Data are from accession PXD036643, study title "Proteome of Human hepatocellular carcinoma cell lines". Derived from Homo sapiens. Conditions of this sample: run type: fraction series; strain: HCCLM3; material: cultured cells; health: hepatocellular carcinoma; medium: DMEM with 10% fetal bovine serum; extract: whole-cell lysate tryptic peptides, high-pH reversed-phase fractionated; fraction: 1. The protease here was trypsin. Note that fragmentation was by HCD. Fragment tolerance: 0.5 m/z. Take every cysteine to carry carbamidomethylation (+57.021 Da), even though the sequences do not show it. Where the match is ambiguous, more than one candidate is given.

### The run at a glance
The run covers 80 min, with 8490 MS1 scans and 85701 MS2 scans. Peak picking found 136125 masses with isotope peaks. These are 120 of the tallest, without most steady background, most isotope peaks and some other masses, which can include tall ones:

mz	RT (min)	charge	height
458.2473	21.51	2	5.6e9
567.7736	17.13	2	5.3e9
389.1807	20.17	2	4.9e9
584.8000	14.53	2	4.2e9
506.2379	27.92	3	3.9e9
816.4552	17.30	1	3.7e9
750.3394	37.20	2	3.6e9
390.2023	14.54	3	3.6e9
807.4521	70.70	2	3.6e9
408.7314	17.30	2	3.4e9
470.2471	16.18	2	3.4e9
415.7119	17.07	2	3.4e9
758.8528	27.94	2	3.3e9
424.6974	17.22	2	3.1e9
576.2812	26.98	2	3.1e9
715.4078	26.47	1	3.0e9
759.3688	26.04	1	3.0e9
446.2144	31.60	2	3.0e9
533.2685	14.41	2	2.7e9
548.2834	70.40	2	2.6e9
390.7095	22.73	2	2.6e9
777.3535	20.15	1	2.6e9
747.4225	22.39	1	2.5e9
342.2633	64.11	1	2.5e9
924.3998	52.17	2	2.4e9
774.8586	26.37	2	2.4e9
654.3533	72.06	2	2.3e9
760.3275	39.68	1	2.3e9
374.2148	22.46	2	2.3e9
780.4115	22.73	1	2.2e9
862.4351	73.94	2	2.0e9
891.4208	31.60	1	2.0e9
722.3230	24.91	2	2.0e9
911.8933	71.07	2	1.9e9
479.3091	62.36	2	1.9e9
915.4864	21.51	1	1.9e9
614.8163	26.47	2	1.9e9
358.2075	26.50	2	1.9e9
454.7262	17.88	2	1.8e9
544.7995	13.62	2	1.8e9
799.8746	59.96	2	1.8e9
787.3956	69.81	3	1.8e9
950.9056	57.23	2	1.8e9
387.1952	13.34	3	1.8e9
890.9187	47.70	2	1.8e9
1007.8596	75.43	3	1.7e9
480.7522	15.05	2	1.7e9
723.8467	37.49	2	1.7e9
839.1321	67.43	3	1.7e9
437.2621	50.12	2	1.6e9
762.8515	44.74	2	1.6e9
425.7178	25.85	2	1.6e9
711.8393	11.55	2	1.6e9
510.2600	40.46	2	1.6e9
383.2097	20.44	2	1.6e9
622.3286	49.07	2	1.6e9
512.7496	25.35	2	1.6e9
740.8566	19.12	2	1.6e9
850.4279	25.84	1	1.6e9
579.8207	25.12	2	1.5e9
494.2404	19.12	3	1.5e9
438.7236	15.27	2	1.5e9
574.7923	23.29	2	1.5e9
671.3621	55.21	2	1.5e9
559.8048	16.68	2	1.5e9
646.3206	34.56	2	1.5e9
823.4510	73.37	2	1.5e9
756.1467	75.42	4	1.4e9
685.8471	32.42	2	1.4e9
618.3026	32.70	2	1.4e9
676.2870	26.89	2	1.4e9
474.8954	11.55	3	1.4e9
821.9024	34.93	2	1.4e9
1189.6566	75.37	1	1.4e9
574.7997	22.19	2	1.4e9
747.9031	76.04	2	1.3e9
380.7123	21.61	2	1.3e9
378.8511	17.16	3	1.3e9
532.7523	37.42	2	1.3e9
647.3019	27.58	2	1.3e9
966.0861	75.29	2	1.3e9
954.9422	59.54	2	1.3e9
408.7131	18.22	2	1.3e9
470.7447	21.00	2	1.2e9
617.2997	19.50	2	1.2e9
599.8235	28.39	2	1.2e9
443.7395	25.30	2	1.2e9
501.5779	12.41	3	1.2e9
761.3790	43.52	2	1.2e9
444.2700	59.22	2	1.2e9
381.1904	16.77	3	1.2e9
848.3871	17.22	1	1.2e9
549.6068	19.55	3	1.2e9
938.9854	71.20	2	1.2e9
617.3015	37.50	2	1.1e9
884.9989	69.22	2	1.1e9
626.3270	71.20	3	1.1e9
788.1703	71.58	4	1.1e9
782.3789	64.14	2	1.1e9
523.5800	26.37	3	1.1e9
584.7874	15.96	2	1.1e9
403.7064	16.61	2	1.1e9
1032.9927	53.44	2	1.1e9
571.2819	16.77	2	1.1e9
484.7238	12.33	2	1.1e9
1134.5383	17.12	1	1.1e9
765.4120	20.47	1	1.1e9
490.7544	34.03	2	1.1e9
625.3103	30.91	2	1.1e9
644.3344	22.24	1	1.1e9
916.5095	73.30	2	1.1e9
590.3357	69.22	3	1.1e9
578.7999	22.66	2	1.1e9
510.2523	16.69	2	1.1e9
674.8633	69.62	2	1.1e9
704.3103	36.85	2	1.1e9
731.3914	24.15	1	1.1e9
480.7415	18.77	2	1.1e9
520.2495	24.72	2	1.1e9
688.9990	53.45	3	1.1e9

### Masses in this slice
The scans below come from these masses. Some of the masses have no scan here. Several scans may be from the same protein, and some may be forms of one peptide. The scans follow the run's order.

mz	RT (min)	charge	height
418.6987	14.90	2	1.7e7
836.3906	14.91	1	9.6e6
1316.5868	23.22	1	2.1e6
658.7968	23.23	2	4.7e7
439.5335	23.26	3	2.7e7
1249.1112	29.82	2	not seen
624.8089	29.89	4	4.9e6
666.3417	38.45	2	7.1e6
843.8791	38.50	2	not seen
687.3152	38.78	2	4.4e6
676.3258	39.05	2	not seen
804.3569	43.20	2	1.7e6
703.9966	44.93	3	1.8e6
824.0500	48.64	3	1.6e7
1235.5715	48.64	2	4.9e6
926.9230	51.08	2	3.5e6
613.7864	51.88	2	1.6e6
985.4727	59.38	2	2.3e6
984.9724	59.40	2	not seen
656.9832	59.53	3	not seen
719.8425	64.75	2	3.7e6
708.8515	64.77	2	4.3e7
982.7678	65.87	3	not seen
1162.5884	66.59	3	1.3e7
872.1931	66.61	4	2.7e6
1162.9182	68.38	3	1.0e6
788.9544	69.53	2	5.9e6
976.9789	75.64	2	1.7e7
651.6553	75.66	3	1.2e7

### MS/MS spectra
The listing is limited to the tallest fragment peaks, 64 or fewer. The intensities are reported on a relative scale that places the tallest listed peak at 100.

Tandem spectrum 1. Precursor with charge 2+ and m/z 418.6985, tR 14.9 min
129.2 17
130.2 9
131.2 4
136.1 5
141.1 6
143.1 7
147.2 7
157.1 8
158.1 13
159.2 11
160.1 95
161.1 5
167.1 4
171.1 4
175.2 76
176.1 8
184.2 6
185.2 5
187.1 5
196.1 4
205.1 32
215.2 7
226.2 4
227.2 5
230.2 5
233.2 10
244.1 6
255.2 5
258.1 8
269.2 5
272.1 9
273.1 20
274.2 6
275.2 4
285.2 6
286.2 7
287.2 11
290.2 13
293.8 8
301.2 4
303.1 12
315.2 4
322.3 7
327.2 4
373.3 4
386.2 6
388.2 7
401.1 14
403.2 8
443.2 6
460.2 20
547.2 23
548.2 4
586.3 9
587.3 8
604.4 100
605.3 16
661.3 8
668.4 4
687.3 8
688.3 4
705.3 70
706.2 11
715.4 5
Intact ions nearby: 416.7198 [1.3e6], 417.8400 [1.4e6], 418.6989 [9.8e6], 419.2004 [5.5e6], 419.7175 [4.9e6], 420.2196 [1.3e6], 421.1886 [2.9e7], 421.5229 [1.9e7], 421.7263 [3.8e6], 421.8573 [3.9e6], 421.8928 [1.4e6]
Best candidate: MTGSGIDR (0.99)
Ion assignments:
m/z 175.2: y_1
m/z 403.2: y_3
m/z 460.2: y_4
m/z 604.4: y_6
m/z 303.1: y_6^2
m/z 705.3: y_7
m/z 233.2: b_2
m/z 157.1: y_1-18
m/z 158.1: y_1-17
m/z 443.2: y_4-17
m/z 586.3: y_6-18
m/z 687.3: y_7-18
m/z 205.1: a_2
m/z 272.1: b_3-18 or y_2-18
m/z 273.1: y_2-17 or b_3-17
m/z 290.2: y_2 or b_3
m/z 547.2: y_5 or b_6
m/z 605.3: y_6 M+1
m/z 706.2: y_7 M+1

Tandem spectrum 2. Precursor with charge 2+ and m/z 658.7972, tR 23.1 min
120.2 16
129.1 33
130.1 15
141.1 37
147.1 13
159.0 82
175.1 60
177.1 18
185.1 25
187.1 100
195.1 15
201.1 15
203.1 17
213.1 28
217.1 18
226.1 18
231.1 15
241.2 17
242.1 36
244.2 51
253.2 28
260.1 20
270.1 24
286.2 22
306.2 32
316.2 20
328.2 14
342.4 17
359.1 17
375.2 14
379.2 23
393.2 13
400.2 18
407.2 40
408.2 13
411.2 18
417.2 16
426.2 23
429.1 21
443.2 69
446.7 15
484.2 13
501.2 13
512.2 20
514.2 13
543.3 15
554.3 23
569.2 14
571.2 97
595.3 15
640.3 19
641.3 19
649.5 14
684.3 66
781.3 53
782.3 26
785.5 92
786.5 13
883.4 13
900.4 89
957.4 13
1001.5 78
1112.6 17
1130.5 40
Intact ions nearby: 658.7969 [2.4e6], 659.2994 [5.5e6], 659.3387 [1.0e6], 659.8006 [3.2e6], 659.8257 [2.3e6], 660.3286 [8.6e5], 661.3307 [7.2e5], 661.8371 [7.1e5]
Best candidate: GEETDTIQHMR (0.99)
Ion assignments:
m/z 175.1: y_1
m/z 306.2: y_2
m/z 443.2: y_3
m/z 571.2: y_4
m/z 684.3: y_5
m/z 785.5: y_6
m/z 393.2: y_6^2
m/z 900.4: y_7
m/z 1001.5: y_8
m/z 501.2: y_8^2
m/z 1130.5: y_9
m/z 187.1: b_2
m/z 316.2: b_3
m/z 417.2: b_4
m/z 426.2: y_3-17
m/z 883.4: y_7-17
m/z 514.2: b_5-18
m/z 159.0: a_2
m/z 786.5: y_6 M+1

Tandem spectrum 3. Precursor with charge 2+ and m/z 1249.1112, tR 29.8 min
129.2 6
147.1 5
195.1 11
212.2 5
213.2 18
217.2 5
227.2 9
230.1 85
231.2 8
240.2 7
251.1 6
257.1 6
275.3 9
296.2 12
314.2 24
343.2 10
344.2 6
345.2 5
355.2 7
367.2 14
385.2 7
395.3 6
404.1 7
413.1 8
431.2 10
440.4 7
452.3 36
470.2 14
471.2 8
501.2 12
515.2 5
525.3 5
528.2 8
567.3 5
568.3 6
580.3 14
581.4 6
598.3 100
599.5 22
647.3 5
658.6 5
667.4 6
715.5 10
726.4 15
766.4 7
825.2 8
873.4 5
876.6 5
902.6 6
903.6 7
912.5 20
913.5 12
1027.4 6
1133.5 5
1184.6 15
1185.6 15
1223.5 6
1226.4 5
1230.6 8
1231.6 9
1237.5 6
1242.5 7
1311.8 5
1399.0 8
Best candidate: TQIPDTVN(deam)GGNSGNLDGEKPPEKK at M+1 (0.80); alternatively TQIPDTVNGGN(deam)SGNLDGEKPPEKK at M+1 (0.10)
Ion assignments (best match):
m/z 147.1: y_1
m/z 275.3: y_2
m/z 404.1: y_3
m/z 501.2: y_4
m/z 598.3: y_5
m/z 726.4: y_6
m/z 912.5: y_8
m/z 1027.4: y_9
m/z 1311.8: y_12
m/z 230.1: b_2
m/z 343.2: b_3
m/z 440.4: b_4
m/z 1185.6: b_12
m/z 1242.5: b_13
m/z 129.2: y_1-18
m/z 257.1: y_2-18
m/z 580.3: y_5-18
m/z 212.2: b_2-18
m/z 213.2: b_2-17
m/z 599.5: y_5 M+1
m/z 913.5: y_8 M+1

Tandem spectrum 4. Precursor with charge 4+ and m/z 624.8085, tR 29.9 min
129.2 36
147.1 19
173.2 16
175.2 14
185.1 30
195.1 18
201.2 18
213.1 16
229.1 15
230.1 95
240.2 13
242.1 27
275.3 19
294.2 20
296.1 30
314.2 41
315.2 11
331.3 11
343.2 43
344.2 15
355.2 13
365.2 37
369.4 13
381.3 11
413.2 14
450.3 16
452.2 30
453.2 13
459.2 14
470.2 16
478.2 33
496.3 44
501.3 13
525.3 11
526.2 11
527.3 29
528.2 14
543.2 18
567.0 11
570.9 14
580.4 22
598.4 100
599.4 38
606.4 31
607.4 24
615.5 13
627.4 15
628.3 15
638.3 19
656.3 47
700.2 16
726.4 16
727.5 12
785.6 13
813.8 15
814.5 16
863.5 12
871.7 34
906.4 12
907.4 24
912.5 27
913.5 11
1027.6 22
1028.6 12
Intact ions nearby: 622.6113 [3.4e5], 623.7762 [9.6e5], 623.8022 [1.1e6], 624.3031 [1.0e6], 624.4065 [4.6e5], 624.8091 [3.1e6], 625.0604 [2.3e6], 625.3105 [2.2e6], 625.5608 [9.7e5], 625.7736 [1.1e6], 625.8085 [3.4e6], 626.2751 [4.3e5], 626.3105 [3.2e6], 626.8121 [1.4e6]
Best candidate: TQIPDTVN(deam)GGNSGNLDGEKPPEKK (0.55); alternatively TQIPDTVNGGNSGN(deam)LDGEKPPEKK (0.30); alternatively TQIPDTVNGGN(deam)SGNLDGEKPPEKK (0.10)
The fragments leave the site open.
Ion assignments (best match):
m/z 147.1: y_1
m/z 275.3: y_2
m/z 501.3: y_4
m/z 598.4: y_5
m/z 726.4: y_6
m/z 912.5: y_8
m/z 1027.6: y_9
m/z 570.9: y_10^2
m/z 700.2: y_13^2
m/z 785.6: y_15^2
m/z 871.7: y_17^2
m/z 230.1: b_2
m/z 343.2: b_3
m/z 129.2: y_1-18
m/z 580.4: y_5-18
m/z 213.1: b_2-17
m/z 638.3: b_6-18
m/z 527.3: a_5
m/z 656.3: b_6 or y_12^2
m/z 599.4: y_5 M+1
m/z 913.5: y_8 M+1
m/z 1028.6: y_9 M+1

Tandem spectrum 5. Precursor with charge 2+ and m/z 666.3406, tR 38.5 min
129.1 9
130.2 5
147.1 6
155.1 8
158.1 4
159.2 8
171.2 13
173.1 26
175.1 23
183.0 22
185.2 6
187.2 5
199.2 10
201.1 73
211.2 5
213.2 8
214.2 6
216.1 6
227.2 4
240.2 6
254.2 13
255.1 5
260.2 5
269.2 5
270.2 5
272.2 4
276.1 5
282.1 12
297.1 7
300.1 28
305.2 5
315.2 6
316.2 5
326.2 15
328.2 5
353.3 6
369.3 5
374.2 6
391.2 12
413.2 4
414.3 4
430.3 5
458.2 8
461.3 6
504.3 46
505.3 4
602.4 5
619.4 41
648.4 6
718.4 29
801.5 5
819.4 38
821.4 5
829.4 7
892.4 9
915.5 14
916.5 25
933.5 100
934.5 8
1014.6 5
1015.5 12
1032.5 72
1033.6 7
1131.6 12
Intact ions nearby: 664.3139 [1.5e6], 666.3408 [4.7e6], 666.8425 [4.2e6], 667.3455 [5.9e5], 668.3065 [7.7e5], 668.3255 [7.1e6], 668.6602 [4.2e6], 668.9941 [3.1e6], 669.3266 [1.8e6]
Best candidate: EAVVNTVDISER (0.99)
Ion assignments:
m/z 175.1: y_1
m/z 391.2: y_3
m/z 504.3: y_4
m/z 619.4: y_5
m/z 718.4: y_6
m/z 819.4: y_7
m/z 933.5: y_8
m/z 1032.5: y_9
m/z 1131.6: y_10
m/z 201.1: b_2
m/z 300.1: b_3
m/z 158.1: y_1-17
m/z 374.2: y_3-17
m/z 801.5: y_7-18
m/z 915.5: y_8-18
m/z 916.5: y_8-17
m/z 458.2: y_8-18^2
m/z 1014.6: y_9-18
m/z 1015.5: y_9-17
m/z 183.0: b_2-18
m/z 282.1: b_3-18
m/z 173.1: a_2
m/z 272.2: a_3
m/z 505.3: y_4 M+1
m/z 934.5: y_8 M+1
m/z 1033.6: y_9 M+1

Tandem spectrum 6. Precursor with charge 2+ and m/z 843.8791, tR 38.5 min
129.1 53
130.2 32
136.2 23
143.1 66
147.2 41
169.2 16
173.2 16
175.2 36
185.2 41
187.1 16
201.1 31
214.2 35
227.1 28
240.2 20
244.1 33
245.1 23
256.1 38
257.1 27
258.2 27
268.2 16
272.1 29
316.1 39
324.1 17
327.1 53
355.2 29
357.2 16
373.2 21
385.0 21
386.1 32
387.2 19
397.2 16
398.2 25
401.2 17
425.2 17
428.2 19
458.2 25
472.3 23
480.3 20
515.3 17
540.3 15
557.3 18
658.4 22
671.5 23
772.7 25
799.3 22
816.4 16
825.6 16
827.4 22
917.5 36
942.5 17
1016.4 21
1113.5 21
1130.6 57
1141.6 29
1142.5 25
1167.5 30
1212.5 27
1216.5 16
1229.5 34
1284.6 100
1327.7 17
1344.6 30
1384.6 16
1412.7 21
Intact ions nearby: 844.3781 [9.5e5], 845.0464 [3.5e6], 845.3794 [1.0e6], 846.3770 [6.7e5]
Best candidate: AAAEDVNVTFEDQQK, carrying a sodium ion in place of a proton (+21.982 Da) at an undetermined site (0.90)
Ion assignments:
m/z 147.2: y_1
m/z 540.3: y_4
m/z 816.4: y_6
m/z 917.5: y_7
m/z 1016.4: y_8
m/z 1130.6: y_9
m/z 1229.5: y_10
m/z 1344.6: y_11
m/z 143.1: b_2
m/z 214.2: b_3
m/z 458.2: b_5
m/z 557.3: b_6
m/z 1284.6: b_12
m/z 1412.7: b_13
m/z 129.1: y_1-18
m/z 258.2: y_2-17
m/z 1113.5: y_9-17
m/z 1212.5: y_10-17
m/z 1384.6: a_13
m/z 799.3: y_6-17 or y_14-18^2

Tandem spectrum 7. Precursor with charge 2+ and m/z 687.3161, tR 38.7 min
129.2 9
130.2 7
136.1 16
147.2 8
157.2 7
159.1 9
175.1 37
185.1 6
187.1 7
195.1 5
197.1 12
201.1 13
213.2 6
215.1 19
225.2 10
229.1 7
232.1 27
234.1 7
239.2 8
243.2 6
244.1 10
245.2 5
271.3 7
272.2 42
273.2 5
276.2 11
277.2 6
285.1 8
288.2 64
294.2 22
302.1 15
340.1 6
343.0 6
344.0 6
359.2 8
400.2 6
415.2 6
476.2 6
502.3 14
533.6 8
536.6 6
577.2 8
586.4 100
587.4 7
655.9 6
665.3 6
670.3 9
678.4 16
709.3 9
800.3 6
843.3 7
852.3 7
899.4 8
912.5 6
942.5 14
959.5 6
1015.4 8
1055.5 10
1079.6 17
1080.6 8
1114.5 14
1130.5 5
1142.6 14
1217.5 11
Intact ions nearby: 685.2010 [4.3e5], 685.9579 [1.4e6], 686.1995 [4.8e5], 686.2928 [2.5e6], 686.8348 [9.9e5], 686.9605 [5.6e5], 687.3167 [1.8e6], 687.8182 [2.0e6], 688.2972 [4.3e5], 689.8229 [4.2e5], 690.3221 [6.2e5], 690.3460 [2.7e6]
Best candidate: SDVLVEYQGEGR, carrying a sodium ion in place of a proton (+21.982 Da) at an undetermined site (0.90)
Ion assignments:
m/z 175.1: y_1
m/z 232.1: y_2
m/z 709.3: y_6
m/z 959.5: y_8
m/z 586.4: y_10^2
m/z 302.1: b_3
m/z 415.2: b_4
m/z 665.3: b_6
m/z 1142.6: b_10
m/z 157.2: y_1-18
m/z 215.1: y_2-17
m/z 400.2: y_4-18
m/z 843.3: y_7-17
m/z 1055.5: y_9-17
m/z 577.2: y_10-18^2
m/z 185.1: b_2-18
m/z 285.1: b_3-17
m/z 800.3: a_7
m/z 678.4: precursor-18^2
m/z 136.1: imm(Y)

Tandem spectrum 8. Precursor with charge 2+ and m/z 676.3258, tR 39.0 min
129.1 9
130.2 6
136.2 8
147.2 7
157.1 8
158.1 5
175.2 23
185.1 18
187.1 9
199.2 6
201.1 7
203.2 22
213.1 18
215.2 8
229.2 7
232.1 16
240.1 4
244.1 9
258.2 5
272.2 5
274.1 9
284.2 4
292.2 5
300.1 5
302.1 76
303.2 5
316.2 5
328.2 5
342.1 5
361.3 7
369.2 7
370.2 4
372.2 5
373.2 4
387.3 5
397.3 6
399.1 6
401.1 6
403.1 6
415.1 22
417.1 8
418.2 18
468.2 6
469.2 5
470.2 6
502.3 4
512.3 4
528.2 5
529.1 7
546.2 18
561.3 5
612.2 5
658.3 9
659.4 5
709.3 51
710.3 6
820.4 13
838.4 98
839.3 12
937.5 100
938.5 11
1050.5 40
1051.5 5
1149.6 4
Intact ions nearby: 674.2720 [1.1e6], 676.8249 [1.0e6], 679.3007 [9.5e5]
Compared with scan 7, the neutral mass is about 21.98 Da lighter. Shared peaks include that scan's b_3, b_4, y_1, y_2 and y_6. Shifted by that mass: scan 7's y_8 to 937.5.
Best candidate: SDVLVEYQGEGR (0.99)
Ion assignments:
m/z 175.2: y_1
m/z 232.1: y_2
m/z 361.3: y_3
m/z 418.2: y_4
m/z 546.2: y_5
m/z 709.3: y_6
m/z 838.4: y_7
m/z 937.5: y_8
m/z 1050.5: y_9
m/z 1149.6: y_10
m/z 203.2: b_2
m/z 302.1: b_3
m/z 415.1: b_4
m/z 157.1: y_1-18
m/z 215.2: y_2-17
m/z 401.1: y_4-17
m/z 528.2: y_5-18
m/z 529.1: y_5-17
m/z 820.4: y_7-18
m/z 185.1: b_2-18
m/z 284.2: b_3-18
m/z 397.3: b_4-18
m/z 274.1: a_3
m/z 387.3: a_4
m/z 136.2: imm(Y)
m/z 710.3: y_6 M+1
m/z 839.3: y_7 M+1
m/z 938.5: y_8 M+1
m/z 1051.5: y_9 M+1

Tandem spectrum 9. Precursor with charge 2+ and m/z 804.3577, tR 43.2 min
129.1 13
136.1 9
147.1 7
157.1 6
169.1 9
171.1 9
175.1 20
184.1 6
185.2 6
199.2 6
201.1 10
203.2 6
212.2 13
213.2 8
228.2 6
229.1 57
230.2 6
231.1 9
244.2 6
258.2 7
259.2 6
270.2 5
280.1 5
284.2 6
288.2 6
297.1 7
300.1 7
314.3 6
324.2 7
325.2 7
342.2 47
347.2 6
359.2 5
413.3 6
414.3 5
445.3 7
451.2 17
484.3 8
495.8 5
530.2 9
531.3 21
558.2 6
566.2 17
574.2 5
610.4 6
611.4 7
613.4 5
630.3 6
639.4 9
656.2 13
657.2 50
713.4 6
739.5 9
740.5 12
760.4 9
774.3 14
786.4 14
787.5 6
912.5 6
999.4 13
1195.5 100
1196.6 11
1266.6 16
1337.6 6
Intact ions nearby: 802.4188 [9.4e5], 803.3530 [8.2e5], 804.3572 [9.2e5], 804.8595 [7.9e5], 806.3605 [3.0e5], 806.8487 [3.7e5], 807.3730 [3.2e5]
Best candidate: NNLAPVSACDDFER (0.99)
Ion assignments:
m/z 175.1: y_1
m/z 451.2: y_3
m/z 566.2: y_4
m/z 912.5: y_7
m/z 999.4: y_8
m/z 1195.5: y_10
m/z 1266.6: y_11
m/z 229.1: b_2
m/z 342.2: b_3
m/z 413.3: b_4
m/z 157.1: y_1-18
m/z 212.2: b_2-17
m/z 324.2: b_3-18
m/z 325.2: b_3-17
m/z 201.1: a_2
m/z 314.3: a_3
m/z 1196.6: y_10 M+1

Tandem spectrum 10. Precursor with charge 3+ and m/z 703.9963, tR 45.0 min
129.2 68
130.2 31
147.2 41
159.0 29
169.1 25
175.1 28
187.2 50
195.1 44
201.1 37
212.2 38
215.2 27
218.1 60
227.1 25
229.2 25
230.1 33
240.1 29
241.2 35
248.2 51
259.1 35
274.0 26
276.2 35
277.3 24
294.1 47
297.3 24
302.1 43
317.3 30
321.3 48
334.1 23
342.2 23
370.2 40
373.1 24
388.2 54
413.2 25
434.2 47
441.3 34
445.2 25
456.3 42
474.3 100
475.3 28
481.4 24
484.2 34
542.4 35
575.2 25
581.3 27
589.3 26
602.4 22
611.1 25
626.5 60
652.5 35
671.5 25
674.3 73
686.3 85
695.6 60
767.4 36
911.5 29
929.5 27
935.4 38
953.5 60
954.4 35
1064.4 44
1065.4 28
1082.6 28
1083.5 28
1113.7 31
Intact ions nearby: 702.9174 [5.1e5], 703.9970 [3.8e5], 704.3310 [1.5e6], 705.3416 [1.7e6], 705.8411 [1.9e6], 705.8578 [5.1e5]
Best candidate: QKELEN(deam)GEVEGEDAFLSSK (0.95)
Ion assignments:
m/z 147.2: y_1
m/z 321.3: y_3
m/z 434.2: y_4
m/z 581.3: y_5
m/z 652.5: y_6
m/z 767.4: y_7
m/z 953.5: y_9
m/z 1082.6: y_10
m/z 929.5: b_8
m/z 240.1: b_2-17
m/z 911.5: b_8-18
m/z 229.2: a_2
m/z 129.2: y_1-18 or b_2^2
m/z 954.4: y_9 M+1

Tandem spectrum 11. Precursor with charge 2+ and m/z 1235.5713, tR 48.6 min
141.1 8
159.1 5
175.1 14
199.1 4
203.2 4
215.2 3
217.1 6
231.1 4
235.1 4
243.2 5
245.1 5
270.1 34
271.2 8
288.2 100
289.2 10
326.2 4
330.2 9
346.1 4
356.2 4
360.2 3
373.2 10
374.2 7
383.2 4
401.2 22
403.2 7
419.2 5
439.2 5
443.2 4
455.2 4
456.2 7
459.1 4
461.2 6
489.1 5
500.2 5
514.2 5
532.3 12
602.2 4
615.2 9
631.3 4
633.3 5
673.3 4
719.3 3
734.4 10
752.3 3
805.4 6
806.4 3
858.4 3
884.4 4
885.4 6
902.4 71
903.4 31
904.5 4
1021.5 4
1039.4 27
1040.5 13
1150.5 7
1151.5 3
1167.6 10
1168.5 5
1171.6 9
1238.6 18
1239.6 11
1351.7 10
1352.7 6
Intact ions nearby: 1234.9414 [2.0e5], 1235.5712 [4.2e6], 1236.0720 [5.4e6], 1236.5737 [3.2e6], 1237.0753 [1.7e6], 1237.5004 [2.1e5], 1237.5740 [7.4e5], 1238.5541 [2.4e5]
Best candidate: ASEIMVDDEELAQHPATTEDIR (0.98)
Ion assignments:
m/z 175.1: y_1
m/z 288.2: y_2
m/z 403.2: y_3
m/z 633.3: y_5
m/z 734.4: y_6
m/z 805.4: y_7
m/z 902.4: y_8
m/z 1039.4: y_9
m/z 1167.6: y_10
m/z 1238.6: y_11
m/z 1351.7: y_12
m/z 159.1: b_2
m/z 401.2: b_4
m/z 631.3: b_6
m/z 615.2: y_5-18
m/z 884.4: y_8-18
m/z 885.4: y_8-17
m/z 1021.5: y_9-18
m/z 1150.5: y_10-17
m/z 141.1: b_2-18
m/z 383.2: b_4-18
m/z 373.2: a_4
m/z 270.1: b_3-18 or y_2-18
m/z 532.3: b_5 or y_4
m/z 806.4: y_7 M+1
m/z 903.4: y_8 M+1
m/z 1040.5: y_9 M+1
m/z 1151.5: y_10-17 M+1
m/z 1168.5: y_10 M+1
m/z 1239.6: y_11 M+1
m/z 1352.7: y_12 M+1

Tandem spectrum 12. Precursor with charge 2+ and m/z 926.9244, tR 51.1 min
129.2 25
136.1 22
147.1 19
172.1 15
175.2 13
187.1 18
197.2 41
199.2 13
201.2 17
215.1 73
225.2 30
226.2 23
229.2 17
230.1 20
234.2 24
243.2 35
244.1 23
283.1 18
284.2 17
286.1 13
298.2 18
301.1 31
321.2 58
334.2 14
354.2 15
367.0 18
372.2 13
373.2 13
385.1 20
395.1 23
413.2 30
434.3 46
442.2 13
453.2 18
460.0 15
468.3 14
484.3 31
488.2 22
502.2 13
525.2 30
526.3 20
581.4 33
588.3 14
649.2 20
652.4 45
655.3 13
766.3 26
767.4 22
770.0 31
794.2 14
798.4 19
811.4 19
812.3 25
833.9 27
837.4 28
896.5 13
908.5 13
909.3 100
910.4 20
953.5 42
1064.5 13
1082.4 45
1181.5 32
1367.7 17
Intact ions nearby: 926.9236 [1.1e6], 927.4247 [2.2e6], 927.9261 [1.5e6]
Relative to scan 10, this peptide measures about 257.13 Da lighter. Shared peaks include scan 10's y_1, y_3, y_4, y_5, y_6, y_9 and y_10.
Best candidate: ELENGEVEGEDAFLSSK (0.99)
Ion assignments:
m/z 147.1: y_1
m/z 234.2: y_2
m/z 321.2: y_3
m/z 434.3: y_4
m/z 581.4: y_5
m/z 652.4: y_6
m/z 896.5: y_8
m/z 953.5: y_9
m/z 1082.4: y_10
m/z 1181.5: y_11
m/z 1367.7: y_13
m/z 243.2: b_2
m/z 372.2: b_3
m/z 129.2: y_1-18
m/z 1064.5: y_10-18
m/z 225.2: b_2-18
m/z 354.2: b_3-18
m/z 468.3: b_4-18
m/z 525.2: b_5-18
m/z 655.3: b_6-17
m/z 215.1: a_2

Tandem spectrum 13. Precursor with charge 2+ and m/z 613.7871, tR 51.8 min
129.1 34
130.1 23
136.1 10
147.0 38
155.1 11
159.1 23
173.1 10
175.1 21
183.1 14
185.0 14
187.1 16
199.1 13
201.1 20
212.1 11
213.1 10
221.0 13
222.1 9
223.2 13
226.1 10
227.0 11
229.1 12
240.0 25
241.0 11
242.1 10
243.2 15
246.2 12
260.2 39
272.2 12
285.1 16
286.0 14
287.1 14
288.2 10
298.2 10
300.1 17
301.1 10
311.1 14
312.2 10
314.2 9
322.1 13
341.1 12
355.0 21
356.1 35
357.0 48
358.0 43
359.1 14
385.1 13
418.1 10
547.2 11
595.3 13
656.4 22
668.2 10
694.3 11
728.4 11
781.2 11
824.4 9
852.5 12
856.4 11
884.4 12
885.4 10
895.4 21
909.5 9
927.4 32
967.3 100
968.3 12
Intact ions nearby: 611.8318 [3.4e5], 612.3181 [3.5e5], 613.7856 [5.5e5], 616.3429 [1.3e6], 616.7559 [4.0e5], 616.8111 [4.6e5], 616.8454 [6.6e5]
Best candidate: DAIAQAEMDLK plus a sodium ion in place of a proton (+21.982 Da), site not determined (0.90)
Ion assignments:
m/z 147.0: y_1
m/z 260.2: y_2
m/z 728.4: y_6
m/z 856.4: y_7
m/z 927.4: y_8
m/z 187.1: b_2
m/z 300.1: b_3
m/z 852.5: b_8
m/z 967.3: b_9
m/z 129.1: y_1-18
m/z 243.2: y_2-17
m/z 159.1: a_2
m/z 272.2: a_3
m/z 968.3: b_9 M+1

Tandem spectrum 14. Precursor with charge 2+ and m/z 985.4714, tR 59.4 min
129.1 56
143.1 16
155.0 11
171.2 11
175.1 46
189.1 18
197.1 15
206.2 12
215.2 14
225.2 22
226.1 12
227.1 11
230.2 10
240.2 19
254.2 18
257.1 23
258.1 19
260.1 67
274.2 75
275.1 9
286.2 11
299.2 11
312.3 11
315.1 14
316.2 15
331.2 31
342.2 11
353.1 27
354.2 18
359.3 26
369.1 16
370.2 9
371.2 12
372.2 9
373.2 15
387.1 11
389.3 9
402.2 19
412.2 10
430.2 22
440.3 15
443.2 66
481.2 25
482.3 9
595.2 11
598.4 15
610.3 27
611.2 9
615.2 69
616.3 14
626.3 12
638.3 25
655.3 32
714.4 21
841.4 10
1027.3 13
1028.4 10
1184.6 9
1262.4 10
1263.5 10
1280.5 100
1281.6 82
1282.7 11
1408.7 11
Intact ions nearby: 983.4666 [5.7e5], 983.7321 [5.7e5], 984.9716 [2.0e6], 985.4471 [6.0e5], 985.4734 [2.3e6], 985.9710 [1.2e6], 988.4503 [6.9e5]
Best candidate: AVMGAMKPGVWWPDMHR at M+1 (0.99)
Ion assignments:
m/z 175.1: y_1
m/z 312.3: y_2
m/z 443.2: y_3
m/z 655.3: y_5
m/z 841.4: y_6
m/z 1027.3: y_7
m/z 1280.5: y_10
m/z 1408.7: y_11
m/z 171.2: b_2
m/z 359.3: b_4
m/z 430.2: b_5
m/z 638.3: y_5-17
m/z 412.2: b_5-18
m/z 143.1: a_2
m/z 274.2: a_3
m/z 331.2: a_4
m/z 402.2: a_5
m/z 1028.4: y_7 M+1
m/z 1281.6: y_10 M+1

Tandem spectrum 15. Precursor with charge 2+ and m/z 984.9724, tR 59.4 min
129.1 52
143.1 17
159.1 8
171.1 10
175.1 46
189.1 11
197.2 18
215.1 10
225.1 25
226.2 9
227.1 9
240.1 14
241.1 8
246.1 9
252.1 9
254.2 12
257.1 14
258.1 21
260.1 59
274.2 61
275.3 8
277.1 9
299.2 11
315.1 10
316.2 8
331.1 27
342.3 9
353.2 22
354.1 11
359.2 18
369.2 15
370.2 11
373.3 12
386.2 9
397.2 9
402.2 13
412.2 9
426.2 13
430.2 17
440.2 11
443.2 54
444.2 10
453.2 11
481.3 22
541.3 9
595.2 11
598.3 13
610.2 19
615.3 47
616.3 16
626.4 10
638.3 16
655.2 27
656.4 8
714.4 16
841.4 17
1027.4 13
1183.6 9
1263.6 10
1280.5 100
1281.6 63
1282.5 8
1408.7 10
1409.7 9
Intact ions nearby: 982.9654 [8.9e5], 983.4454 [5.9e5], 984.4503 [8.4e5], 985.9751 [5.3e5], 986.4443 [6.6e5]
Best candidate: AVMGAMKPGVWWPDMHR (0.99)
Ion assignments:
m/z 175.1: y_1
m/z 443.2: y_3
m/z 655.2: y_5
m/z 841.4: y_6
m/z 1027.4: y_7
m/z 1183.6: y_9
m/z 1280.5: y_10
m/z 1408.7: y_11
m/z 171.1: b_2
m/z 359.2: b_4
m/z 430.2: b_5
m/z 638.3: y_5-17
m/z 1263.6: y_10-17
m/z 412.2: b_5-18
m/z 143.1: a_2
m/z 274.2: a_3
m/z 331.1: a_4
m/z 402.2: a_5
m/z 159.1: imm(W)
m/z 444.2: y_3 M+1
m/z 656.4: y_5 M+1
m/z 1281.6: y_10 M+1
m/z 1409.7: y_11 M+1

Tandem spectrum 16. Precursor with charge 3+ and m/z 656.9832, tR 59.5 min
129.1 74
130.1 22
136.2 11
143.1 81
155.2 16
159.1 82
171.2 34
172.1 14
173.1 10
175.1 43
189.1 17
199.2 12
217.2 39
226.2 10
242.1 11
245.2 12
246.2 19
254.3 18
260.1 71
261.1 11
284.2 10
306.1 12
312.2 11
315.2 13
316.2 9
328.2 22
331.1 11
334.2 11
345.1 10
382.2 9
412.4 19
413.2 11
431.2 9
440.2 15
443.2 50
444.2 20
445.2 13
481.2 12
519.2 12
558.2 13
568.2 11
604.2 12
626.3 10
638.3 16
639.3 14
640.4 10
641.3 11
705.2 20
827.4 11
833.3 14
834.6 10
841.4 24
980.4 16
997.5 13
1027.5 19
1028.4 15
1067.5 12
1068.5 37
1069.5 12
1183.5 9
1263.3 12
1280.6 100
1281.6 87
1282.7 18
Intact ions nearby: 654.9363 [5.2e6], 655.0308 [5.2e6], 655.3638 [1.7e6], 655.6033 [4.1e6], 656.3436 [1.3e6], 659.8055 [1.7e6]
Same neutral mass as scan 15, in a different charge state and at about the same time. Shared peaks include that scan's b_2, y_1, y_3, y_6, y_7, y_9 and y_10.
Best candidate: AVMGAMKPGVWWPDMHR (0.99)
Ion assignments:
m/z 175.1: y_1
m/z 312.2: y_2
m/z 443.2: y_3
m/z 558.2: y_4
m/z 328.2: y_5^2
m/z 841.4: y_6
m/z 1027.5: y_7
m/z 1183.5: y_9
m/z 1280.6: y_10
m/z 641.3: y_10^2
m/z 171.2: b_2
m/z 345.1: b_7^2
m/z 638.3: y_5-17
m/z 284.2: b_3-18
m/z 143.1: a_2
m/z 159.1: imm(W)
m/z 444.2: y_3 M+1
m/z 1028.4: y_7 M+1
m/z 1281.6: y_10 M+1

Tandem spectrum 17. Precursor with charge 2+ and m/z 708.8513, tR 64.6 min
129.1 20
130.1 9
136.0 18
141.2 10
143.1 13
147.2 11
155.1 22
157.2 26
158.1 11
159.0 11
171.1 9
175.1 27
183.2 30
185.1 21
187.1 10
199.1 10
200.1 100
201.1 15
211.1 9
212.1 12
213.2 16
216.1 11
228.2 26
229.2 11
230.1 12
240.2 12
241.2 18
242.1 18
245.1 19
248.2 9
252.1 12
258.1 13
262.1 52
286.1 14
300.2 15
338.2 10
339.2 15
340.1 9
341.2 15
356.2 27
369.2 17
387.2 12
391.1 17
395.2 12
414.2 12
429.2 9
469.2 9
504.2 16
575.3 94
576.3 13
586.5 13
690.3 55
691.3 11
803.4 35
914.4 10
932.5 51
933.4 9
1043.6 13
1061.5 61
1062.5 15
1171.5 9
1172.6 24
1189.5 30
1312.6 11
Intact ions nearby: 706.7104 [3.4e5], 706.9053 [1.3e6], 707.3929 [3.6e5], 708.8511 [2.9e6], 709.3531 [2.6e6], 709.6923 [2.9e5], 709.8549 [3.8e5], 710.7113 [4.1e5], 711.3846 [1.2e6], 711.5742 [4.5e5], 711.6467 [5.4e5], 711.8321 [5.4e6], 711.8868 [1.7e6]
Best candidate: NLQEEIDALESR (0.99)
Ion assignments:
m/z 175.1: y_1
m/z 262.1: y_2
m/z 391.1: y_3
m/z 504.2: y_4
m/z 575.3: y_5
m/z 690.3: y_6
m/z 803.4: y_7
m/z 932.5: y_8
m/z 1061.5: y_9
m/z 1189.5: y_10
m/z 228.2: b_2
m/z 356.2: b_3
m/z 157.2: y_1-18
m/z 245.1: y_2-17
m/z 914.4: y_8-18
m/z 1171.5: y_10-18
m/z 1172.6: y_10-17
m/z 211.1: b_2-17
m/z 338.2: b_3-18
m/z 339.2: b_3-17
m/z 200.1: a_2
m/z 576.3: y_5 M+1
m/z 691.3: y_6 M+1
m/z 933.4: y_8 M+1
m/z 1062.5: y_9 M+1

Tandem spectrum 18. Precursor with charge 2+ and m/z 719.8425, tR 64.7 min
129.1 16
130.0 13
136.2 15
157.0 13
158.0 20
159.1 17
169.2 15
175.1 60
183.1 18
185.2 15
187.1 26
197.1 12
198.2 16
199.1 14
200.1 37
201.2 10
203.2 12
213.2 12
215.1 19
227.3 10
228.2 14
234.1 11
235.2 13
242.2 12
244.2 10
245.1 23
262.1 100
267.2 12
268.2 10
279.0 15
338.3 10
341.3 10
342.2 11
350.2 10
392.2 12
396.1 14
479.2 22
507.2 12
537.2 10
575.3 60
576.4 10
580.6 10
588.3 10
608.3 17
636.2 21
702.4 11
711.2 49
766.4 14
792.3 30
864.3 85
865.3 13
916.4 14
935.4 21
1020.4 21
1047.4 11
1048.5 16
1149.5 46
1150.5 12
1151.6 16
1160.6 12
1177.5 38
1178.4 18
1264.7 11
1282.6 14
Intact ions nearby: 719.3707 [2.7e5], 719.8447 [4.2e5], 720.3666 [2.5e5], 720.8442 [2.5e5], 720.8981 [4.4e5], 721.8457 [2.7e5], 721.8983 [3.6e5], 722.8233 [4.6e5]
Against scan 17, the neutral mass is about 21.98 Da heavier. Recurring here: scan 17's b_2, y_1, y_2 and y_5.
Best candidate: NLQEEIDALESR with a sodium ion in place of a proton (+21.982 Da) (unlocalised) (0.90)
Ion assignments:
m/z 175.1: y_1
m/z 262.1: y_2
m/z 575.3: y_5
m/z 228.2: b_2
m/z 507.2: b_4
m/z 636.2: b_5
m/z 864.3: b_7
m/z 935.4: b_8
m/z 1048.5: b_9
m/z 1177.5: b_10
m/z 1264.7: b_11
m/z 157.0: y_1-18
m/z 245.1: y_2-17
m/z 338.3: b_3-18
m/z 1160.6: b_10-17
m/z 200.1: a_2
m/z 479.2: a_4
m/z 608.3: a_5
m/z 1149.5: a_10
m/z 711.2: precursor-18^2
m/z 576.4: y_5 M+1
m/z 865.3: b_7 M+1
m/z 1178.4: b_10 M+1

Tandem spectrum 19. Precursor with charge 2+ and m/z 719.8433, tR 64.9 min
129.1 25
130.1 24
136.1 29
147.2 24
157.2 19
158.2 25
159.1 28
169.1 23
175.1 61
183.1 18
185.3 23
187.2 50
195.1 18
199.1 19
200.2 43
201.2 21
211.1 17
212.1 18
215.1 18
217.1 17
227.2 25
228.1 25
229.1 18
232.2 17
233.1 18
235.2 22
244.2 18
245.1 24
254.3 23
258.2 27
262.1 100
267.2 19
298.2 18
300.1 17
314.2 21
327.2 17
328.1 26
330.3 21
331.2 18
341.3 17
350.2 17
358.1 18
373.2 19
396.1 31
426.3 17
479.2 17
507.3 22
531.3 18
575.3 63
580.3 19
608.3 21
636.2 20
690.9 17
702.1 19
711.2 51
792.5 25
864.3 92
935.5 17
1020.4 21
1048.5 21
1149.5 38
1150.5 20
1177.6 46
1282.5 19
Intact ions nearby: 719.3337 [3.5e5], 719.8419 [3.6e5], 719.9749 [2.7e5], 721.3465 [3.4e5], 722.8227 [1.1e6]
Same precursor as scan 18 and at about the same time. Shared peaks include that scan's b_5, b_7, b_8, b_9, b_10, y_1, y_2 and y_5.
Best candidate: NLQEEIDALESR with a sodium ion in place of a proton (+21.982 Da); the site is not settled (0.90)
Ion assignments:
m/z 175.1: y_1
m/z 262.1: y_2
m/z 575.3: y_5
m/z 228.1: b_2
m/z 507.3: b_4
m/z 636.2: b_5
m/z 864.3: b_7
m/z 935.5: b_8
m/z 1048.5: b_9
m/z 1177.6: b_10
m/z 157.2: y_1-18
m/z 245.1: y_2-17
m/z 211.1: b_2-17
m/z 200.2: a_2
m/z 328.1: a_3
m/z 479.2: a_4
m/z 608.3: a_5
m/z 1020.4: a_9
m/z 1149.5: a_10
m/z 711.2: precursor-18^2

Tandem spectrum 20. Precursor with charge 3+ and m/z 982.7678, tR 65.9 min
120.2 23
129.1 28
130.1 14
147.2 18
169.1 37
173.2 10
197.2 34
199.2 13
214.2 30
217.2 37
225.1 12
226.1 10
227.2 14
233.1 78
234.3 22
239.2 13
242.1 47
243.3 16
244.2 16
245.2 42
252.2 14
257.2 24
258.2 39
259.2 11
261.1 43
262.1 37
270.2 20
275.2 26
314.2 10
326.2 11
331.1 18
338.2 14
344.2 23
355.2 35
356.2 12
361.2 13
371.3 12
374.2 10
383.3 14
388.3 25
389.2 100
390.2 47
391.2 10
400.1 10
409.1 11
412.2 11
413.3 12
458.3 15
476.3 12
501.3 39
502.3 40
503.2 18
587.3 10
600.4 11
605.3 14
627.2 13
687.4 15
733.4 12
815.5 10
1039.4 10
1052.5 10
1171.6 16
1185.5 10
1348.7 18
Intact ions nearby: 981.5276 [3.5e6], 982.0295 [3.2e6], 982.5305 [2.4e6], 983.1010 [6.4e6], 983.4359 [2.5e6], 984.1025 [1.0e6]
Best candidate: FPVFNPATEEELCQVEEGDKEDVDK with a sodium ion in place of a proton (+21.982 Da); the site is not settled (0.40)
Ion assignments:
m/z 147.2: y_1
m/z 361.2: y_3
m/z 476.3: y_4
m/z 733.4: y_6
m/z 1185.5: y_10
m/z 245.2: b_2
m/z 344.2: b_3
m/z 502.3: b_9^2
m/z 129.1: y_1-18
m/z 244.2: y_2-18
m/z 458.3: y_4-18
m/z 227.2: b_2-18
m/z 326.2: b_3-18
m/z 217.2: a_2
m/z 587.3: b_5-18 or y_5-18
m/z 605.3: y_5 or b_5
m/z 1171.6: y_20^2 or b_20^2
m/z 120.2: imm(F)

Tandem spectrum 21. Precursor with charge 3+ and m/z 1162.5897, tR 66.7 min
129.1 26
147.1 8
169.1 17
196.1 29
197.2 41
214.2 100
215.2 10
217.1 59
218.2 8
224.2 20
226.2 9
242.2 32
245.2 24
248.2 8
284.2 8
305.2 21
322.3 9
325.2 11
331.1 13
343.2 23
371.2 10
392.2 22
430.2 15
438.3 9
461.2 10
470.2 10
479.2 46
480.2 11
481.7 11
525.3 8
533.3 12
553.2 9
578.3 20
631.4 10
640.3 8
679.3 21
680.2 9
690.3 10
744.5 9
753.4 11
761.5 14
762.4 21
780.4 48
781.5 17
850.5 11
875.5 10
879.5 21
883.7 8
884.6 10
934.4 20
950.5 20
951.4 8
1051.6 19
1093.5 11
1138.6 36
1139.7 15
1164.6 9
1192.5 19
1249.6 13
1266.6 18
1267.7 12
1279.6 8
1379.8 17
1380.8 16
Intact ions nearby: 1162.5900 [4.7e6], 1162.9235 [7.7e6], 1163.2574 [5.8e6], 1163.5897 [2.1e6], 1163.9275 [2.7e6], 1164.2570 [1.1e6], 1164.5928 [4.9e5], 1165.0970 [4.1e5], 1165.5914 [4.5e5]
Best candidate: QIPFPSGTPLHANSMVSENVIQSTAVTTVSSGTK (0.90)
Ion assignments:
m/z 147.1: y_1
m/z 248.2: y_2
m/z 305.2: y_3
m/z 392.2: y_4
m/z 479.2: y_5
m/z 578.3: y_6
m/z 679.3: y_7
m/z 780.4: y_8
m/z 879.5: y_9
m/z 950.5: y_10
m/z 1051.6: y_11
m/z 1138.6: y_12
m/z 1266.6: y_13
m/z 1379.8: y_14
m/z 242.2: b_2
m/z 129.1: y_1-18
m/z 461.2: y_5-18
m/z 762.4: y_8-18
m/z 1249.6: y_13-17
m/z 224.2: b_2-18
m/z 214.2: a_2
m/z 480.2: y_5 M+1
m/z 680.2: y_7 M+1
m/z 781.5: y_8 M+1
m/z 951.4: y_10 M+1
m/z 1139.7: y_12 M+1
m/z 1267.7: y_13 M+1
m/z 1380.8: y_14 M+1

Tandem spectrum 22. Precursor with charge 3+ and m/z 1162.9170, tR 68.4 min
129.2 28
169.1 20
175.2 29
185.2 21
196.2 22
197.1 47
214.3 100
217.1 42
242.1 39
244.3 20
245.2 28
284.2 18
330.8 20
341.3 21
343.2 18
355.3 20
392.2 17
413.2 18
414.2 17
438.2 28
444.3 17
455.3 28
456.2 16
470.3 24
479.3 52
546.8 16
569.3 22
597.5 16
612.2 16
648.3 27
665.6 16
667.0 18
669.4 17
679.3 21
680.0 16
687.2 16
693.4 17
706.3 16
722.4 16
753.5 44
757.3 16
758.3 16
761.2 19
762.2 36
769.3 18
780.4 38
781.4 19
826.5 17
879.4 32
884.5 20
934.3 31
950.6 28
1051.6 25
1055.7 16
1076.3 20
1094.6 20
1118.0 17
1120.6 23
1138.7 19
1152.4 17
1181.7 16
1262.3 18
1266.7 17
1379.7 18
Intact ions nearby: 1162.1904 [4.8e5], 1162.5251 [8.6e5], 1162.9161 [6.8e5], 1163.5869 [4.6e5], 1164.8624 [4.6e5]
Best candidate: Q(deam)IPFPSGTPLHANSMVSENVIQSTAVTTVSSGTK (0.30); alternatively QIPFPSGTPLHAN(deam)SMVSENVIQSTAVTTVSSGTK (0.20); alternatively QIPFPSGTPLHANSMVSEN(deam)VIQSTAVTTVSSGTK (0.20)
The fragments leave the site open.
Ion assignments (best match):
m/z 392.2: y_4
m/z 479.3: y_5
m/z 679.3: y_7
m/z 780.4: y_8
m/z 879.4: y_9
m/z 950.6: y_10
m/z 1051.6: y_11
m/z 1138.7: y_12
m/z 1266.7: y_13
m/z 1379.7: y_14
m/z 129.2: y_1-18
m/z 470.3: b_4-17
m/z 1120.6: y_22^2 or y_12-18
m/z 781.4: y_8 M+1

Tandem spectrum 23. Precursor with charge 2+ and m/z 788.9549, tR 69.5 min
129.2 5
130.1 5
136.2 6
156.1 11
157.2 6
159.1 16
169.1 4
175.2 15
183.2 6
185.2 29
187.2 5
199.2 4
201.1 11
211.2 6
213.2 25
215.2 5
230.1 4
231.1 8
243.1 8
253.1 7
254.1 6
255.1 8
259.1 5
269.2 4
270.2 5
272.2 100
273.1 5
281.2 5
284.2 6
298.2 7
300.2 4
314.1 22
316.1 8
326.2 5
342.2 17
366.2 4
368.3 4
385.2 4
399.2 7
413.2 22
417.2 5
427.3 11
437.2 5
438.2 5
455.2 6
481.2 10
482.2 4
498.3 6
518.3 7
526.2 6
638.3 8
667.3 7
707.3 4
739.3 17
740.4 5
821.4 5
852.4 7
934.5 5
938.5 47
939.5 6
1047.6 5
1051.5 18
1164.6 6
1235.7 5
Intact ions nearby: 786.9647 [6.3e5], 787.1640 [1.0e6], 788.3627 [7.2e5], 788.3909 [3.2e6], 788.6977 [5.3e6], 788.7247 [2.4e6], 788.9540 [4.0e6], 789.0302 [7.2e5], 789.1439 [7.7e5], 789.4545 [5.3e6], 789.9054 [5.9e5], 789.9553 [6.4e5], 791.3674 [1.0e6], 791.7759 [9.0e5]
Best candidate: VLEAILPLVQNDPR (0.99)
Ion assignments:
m/z 175.2: y_1
m/z 272.2: y_2
m/z 938.5: y_8
m/z 1051.5: y_9
m/z 1164.6: y_10
m/z 1235.7: y_11
m/z 739.3: y_13^2
m/z 213.2: b_2
m/z 342.2: b_3
m/z 413.2: b_4
m/z 255.1: y_2-17
m/z 185.2: a_2
m/z 314.1: a_3
m/z 385.2: a_4
m/z 498.3: a_5
m/z 939.5: y_8 M+1

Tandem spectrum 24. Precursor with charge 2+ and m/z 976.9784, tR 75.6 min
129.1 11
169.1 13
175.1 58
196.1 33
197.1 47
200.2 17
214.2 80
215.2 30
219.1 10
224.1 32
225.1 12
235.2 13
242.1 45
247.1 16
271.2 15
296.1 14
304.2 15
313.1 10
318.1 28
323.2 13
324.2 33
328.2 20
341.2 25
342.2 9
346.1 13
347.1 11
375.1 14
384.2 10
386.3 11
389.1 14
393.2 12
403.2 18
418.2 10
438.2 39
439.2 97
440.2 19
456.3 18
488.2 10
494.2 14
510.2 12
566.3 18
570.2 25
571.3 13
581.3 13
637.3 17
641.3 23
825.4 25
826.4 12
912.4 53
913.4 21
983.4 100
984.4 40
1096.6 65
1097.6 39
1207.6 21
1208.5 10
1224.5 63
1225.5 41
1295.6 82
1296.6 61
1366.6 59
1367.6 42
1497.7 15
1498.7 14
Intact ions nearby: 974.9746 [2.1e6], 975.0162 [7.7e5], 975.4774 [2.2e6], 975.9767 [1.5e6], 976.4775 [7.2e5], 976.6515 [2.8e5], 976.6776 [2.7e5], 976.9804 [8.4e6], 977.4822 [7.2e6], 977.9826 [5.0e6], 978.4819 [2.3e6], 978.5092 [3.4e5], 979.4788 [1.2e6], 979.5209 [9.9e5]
Best candidate: QLVDMAAQIASGMAYVER (0.99)
Ion assignments:
m/z 175.1: y_1
m/z 304.2: y_2
m/z 403.2: y_3
m/z 566.3: y_4
m/z 637.3: y_5
m/z 825.4: y_7
m/z 912.4: y_8
m/z 983.4: y_9
m/z 1096.6: y_10
m/z 1224.5: y_11
m/z 1295.6: y_12
m/z 1366.6: y_13
m/z 1497.7: y_14
m/z 242.1: b_2
m/z 341.2: b_3
m/z 456.3: b_4
m/z 1207.6: y_11-17
m/z 224.1: b_2-18
m/z 323.2: b_3-18
m/z 324.2: b_3-17
m/z 438.2: b_4-18
m/z 439.2: b_4-17
m/z 570.2: b_5-17
m/z 641.3: b_6-17
m/z 214.2: a_2
m/z 313.1: a_3
m/z 440.2: b_4-17 M+1
m/z 826.4: y_7 M+1
m/z 913.4: y_8 M+1
m/z 984.4: y_9 M+1
m/z 1097.6: y_10 M+1
m/z 1208.5: y_11-17 M+1
m/z 1225.5: y_11 M+1
m/z 1296.6: y_12 M+1
m/z 1367.6: y_13 M+1
m/z 1498.7: y_14 M+1

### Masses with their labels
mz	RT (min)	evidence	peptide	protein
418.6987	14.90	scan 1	MTGSGIDR	CPT1A
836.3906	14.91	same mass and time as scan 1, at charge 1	MTGSGIDR	CPT1A
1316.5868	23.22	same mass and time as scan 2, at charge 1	GEETDTIQHMR	CPT1A
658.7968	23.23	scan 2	GEETDTIQHMR	CPT1A
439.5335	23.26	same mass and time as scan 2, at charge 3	GEETDTIQHMR	CPT1A
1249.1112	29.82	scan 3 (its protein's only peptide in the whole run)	TQIPDTVN(deam)GGNSGNLDGEKPPEKK at M+1 (uncertain)	RAB27B (rests on one peptide)
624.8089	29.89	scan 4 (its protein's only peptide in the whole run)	TQIPDTVN(deam)GGNSGNLDGEKPPEKK (site uncertain)	RAB27B (rests on one peptide)
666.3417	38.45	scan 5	EAVVNTVDISER	FTSJ3
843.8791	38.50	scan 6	AAAEDVNVTFEDQQK plus a sodium ion in place of a proton (+21.982 Da), site not determined	PFDN4
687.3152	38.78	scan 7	SDVLVEYQGEGR plus a sodium ion in place of a proton (+21.982 Da), site not determined	GNS
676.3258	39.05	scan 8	SDVLVEYQGEGR	GNS
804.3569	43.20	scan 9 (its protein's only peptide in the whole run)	NNLAPVSACDDFER	ARRDC3 (rests on one peptide)
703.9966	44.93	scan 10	QKELEN(deam)GEVEGEDAFLSSK	LUZP1
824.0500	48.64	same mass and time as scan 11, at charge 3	ASEIMVDDEELAQHPATTEDIR	FTSJ3
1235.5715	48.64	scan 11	ASEIMVDDEELAQHPATTEDIR	FTSJ3
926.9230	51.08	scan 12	ELENGEVEGEDAFLSSK	LUZP1
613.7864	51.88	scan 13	DAIAQAEMDLK + a sodium ion in place of a proton (+21.982 Da) (site open)	MCU
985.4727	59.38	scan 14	AVMGAMKPGVWWPDMHR at M+1	PEPD
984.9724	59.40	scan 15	AVMGAMKPGVWWPDMHR	PEPD
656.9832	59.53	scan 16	AVMGAMKPGVWWPDMHR	PEPD
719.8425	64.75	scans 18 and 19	NLQEEIDALESR + a sodium ion in place of a proton (+21.982 Da) (site open)	PFDN4
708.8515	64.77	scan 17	NLQEEIDALESR	PFDN4
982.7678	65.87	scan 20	FPVFNPATEEELCQVEEGDKEDVDK with a sodium ion in place of a proton (+21.982 Da) (unlocalised) (only a guess)	ALDH1A1, if the peptide is right
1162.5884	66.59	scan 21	QIPFPSGTPLHANSMVSENVIQSTAVTTVSSGTK	AIMP1
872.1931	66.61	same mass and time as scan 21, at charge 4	QIPFPSGTPLHANSMVSENVIQSTAVTTVSSGTK	AIMP1
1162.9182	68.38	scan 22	Q(deam)IPFPSGTPLHANSMVSENVIQSTAVTTVSSGTK (only a guess)	AIMP1, if the peptide is right
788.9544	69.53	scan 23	VLEAILPLVQNDPR	RAPGEF1
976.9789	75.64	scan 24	QLVDMAAQIASGMAYVER	SRC
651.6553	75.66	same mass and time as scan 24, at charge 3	QLVDMAAQIASGMAYVER	SRC

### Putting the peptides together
- Scans 1 and 2: 2 peptides of Carnitine O-palmitoyltransferase 1, liver isoform (CPT1A, P50416). These scans cover residues 319-329 and 648-655 of its 773 residues.
- Scans 5 and 11: 2 peptides of pre-rRNA 2'-O-ribose RNA methyltransferase FTSJ3 (FTSJ3, Q8IY81). These scans cover residues 270-291 and 765-776 of its 847 residues.
- Scans 6, 17, 18 and 19: 2 peptides of Prefoldin subunit 4 (PFDN4, Q9NQP4). These scans cover residues 8-22 and 93-104 of its 134 residues.
- Scans 10 and 12: 2 peptides of Leucine zipper protein 1 (LUZP1, Q86V48). These scans cover residues 350-368 of its 1076 residues.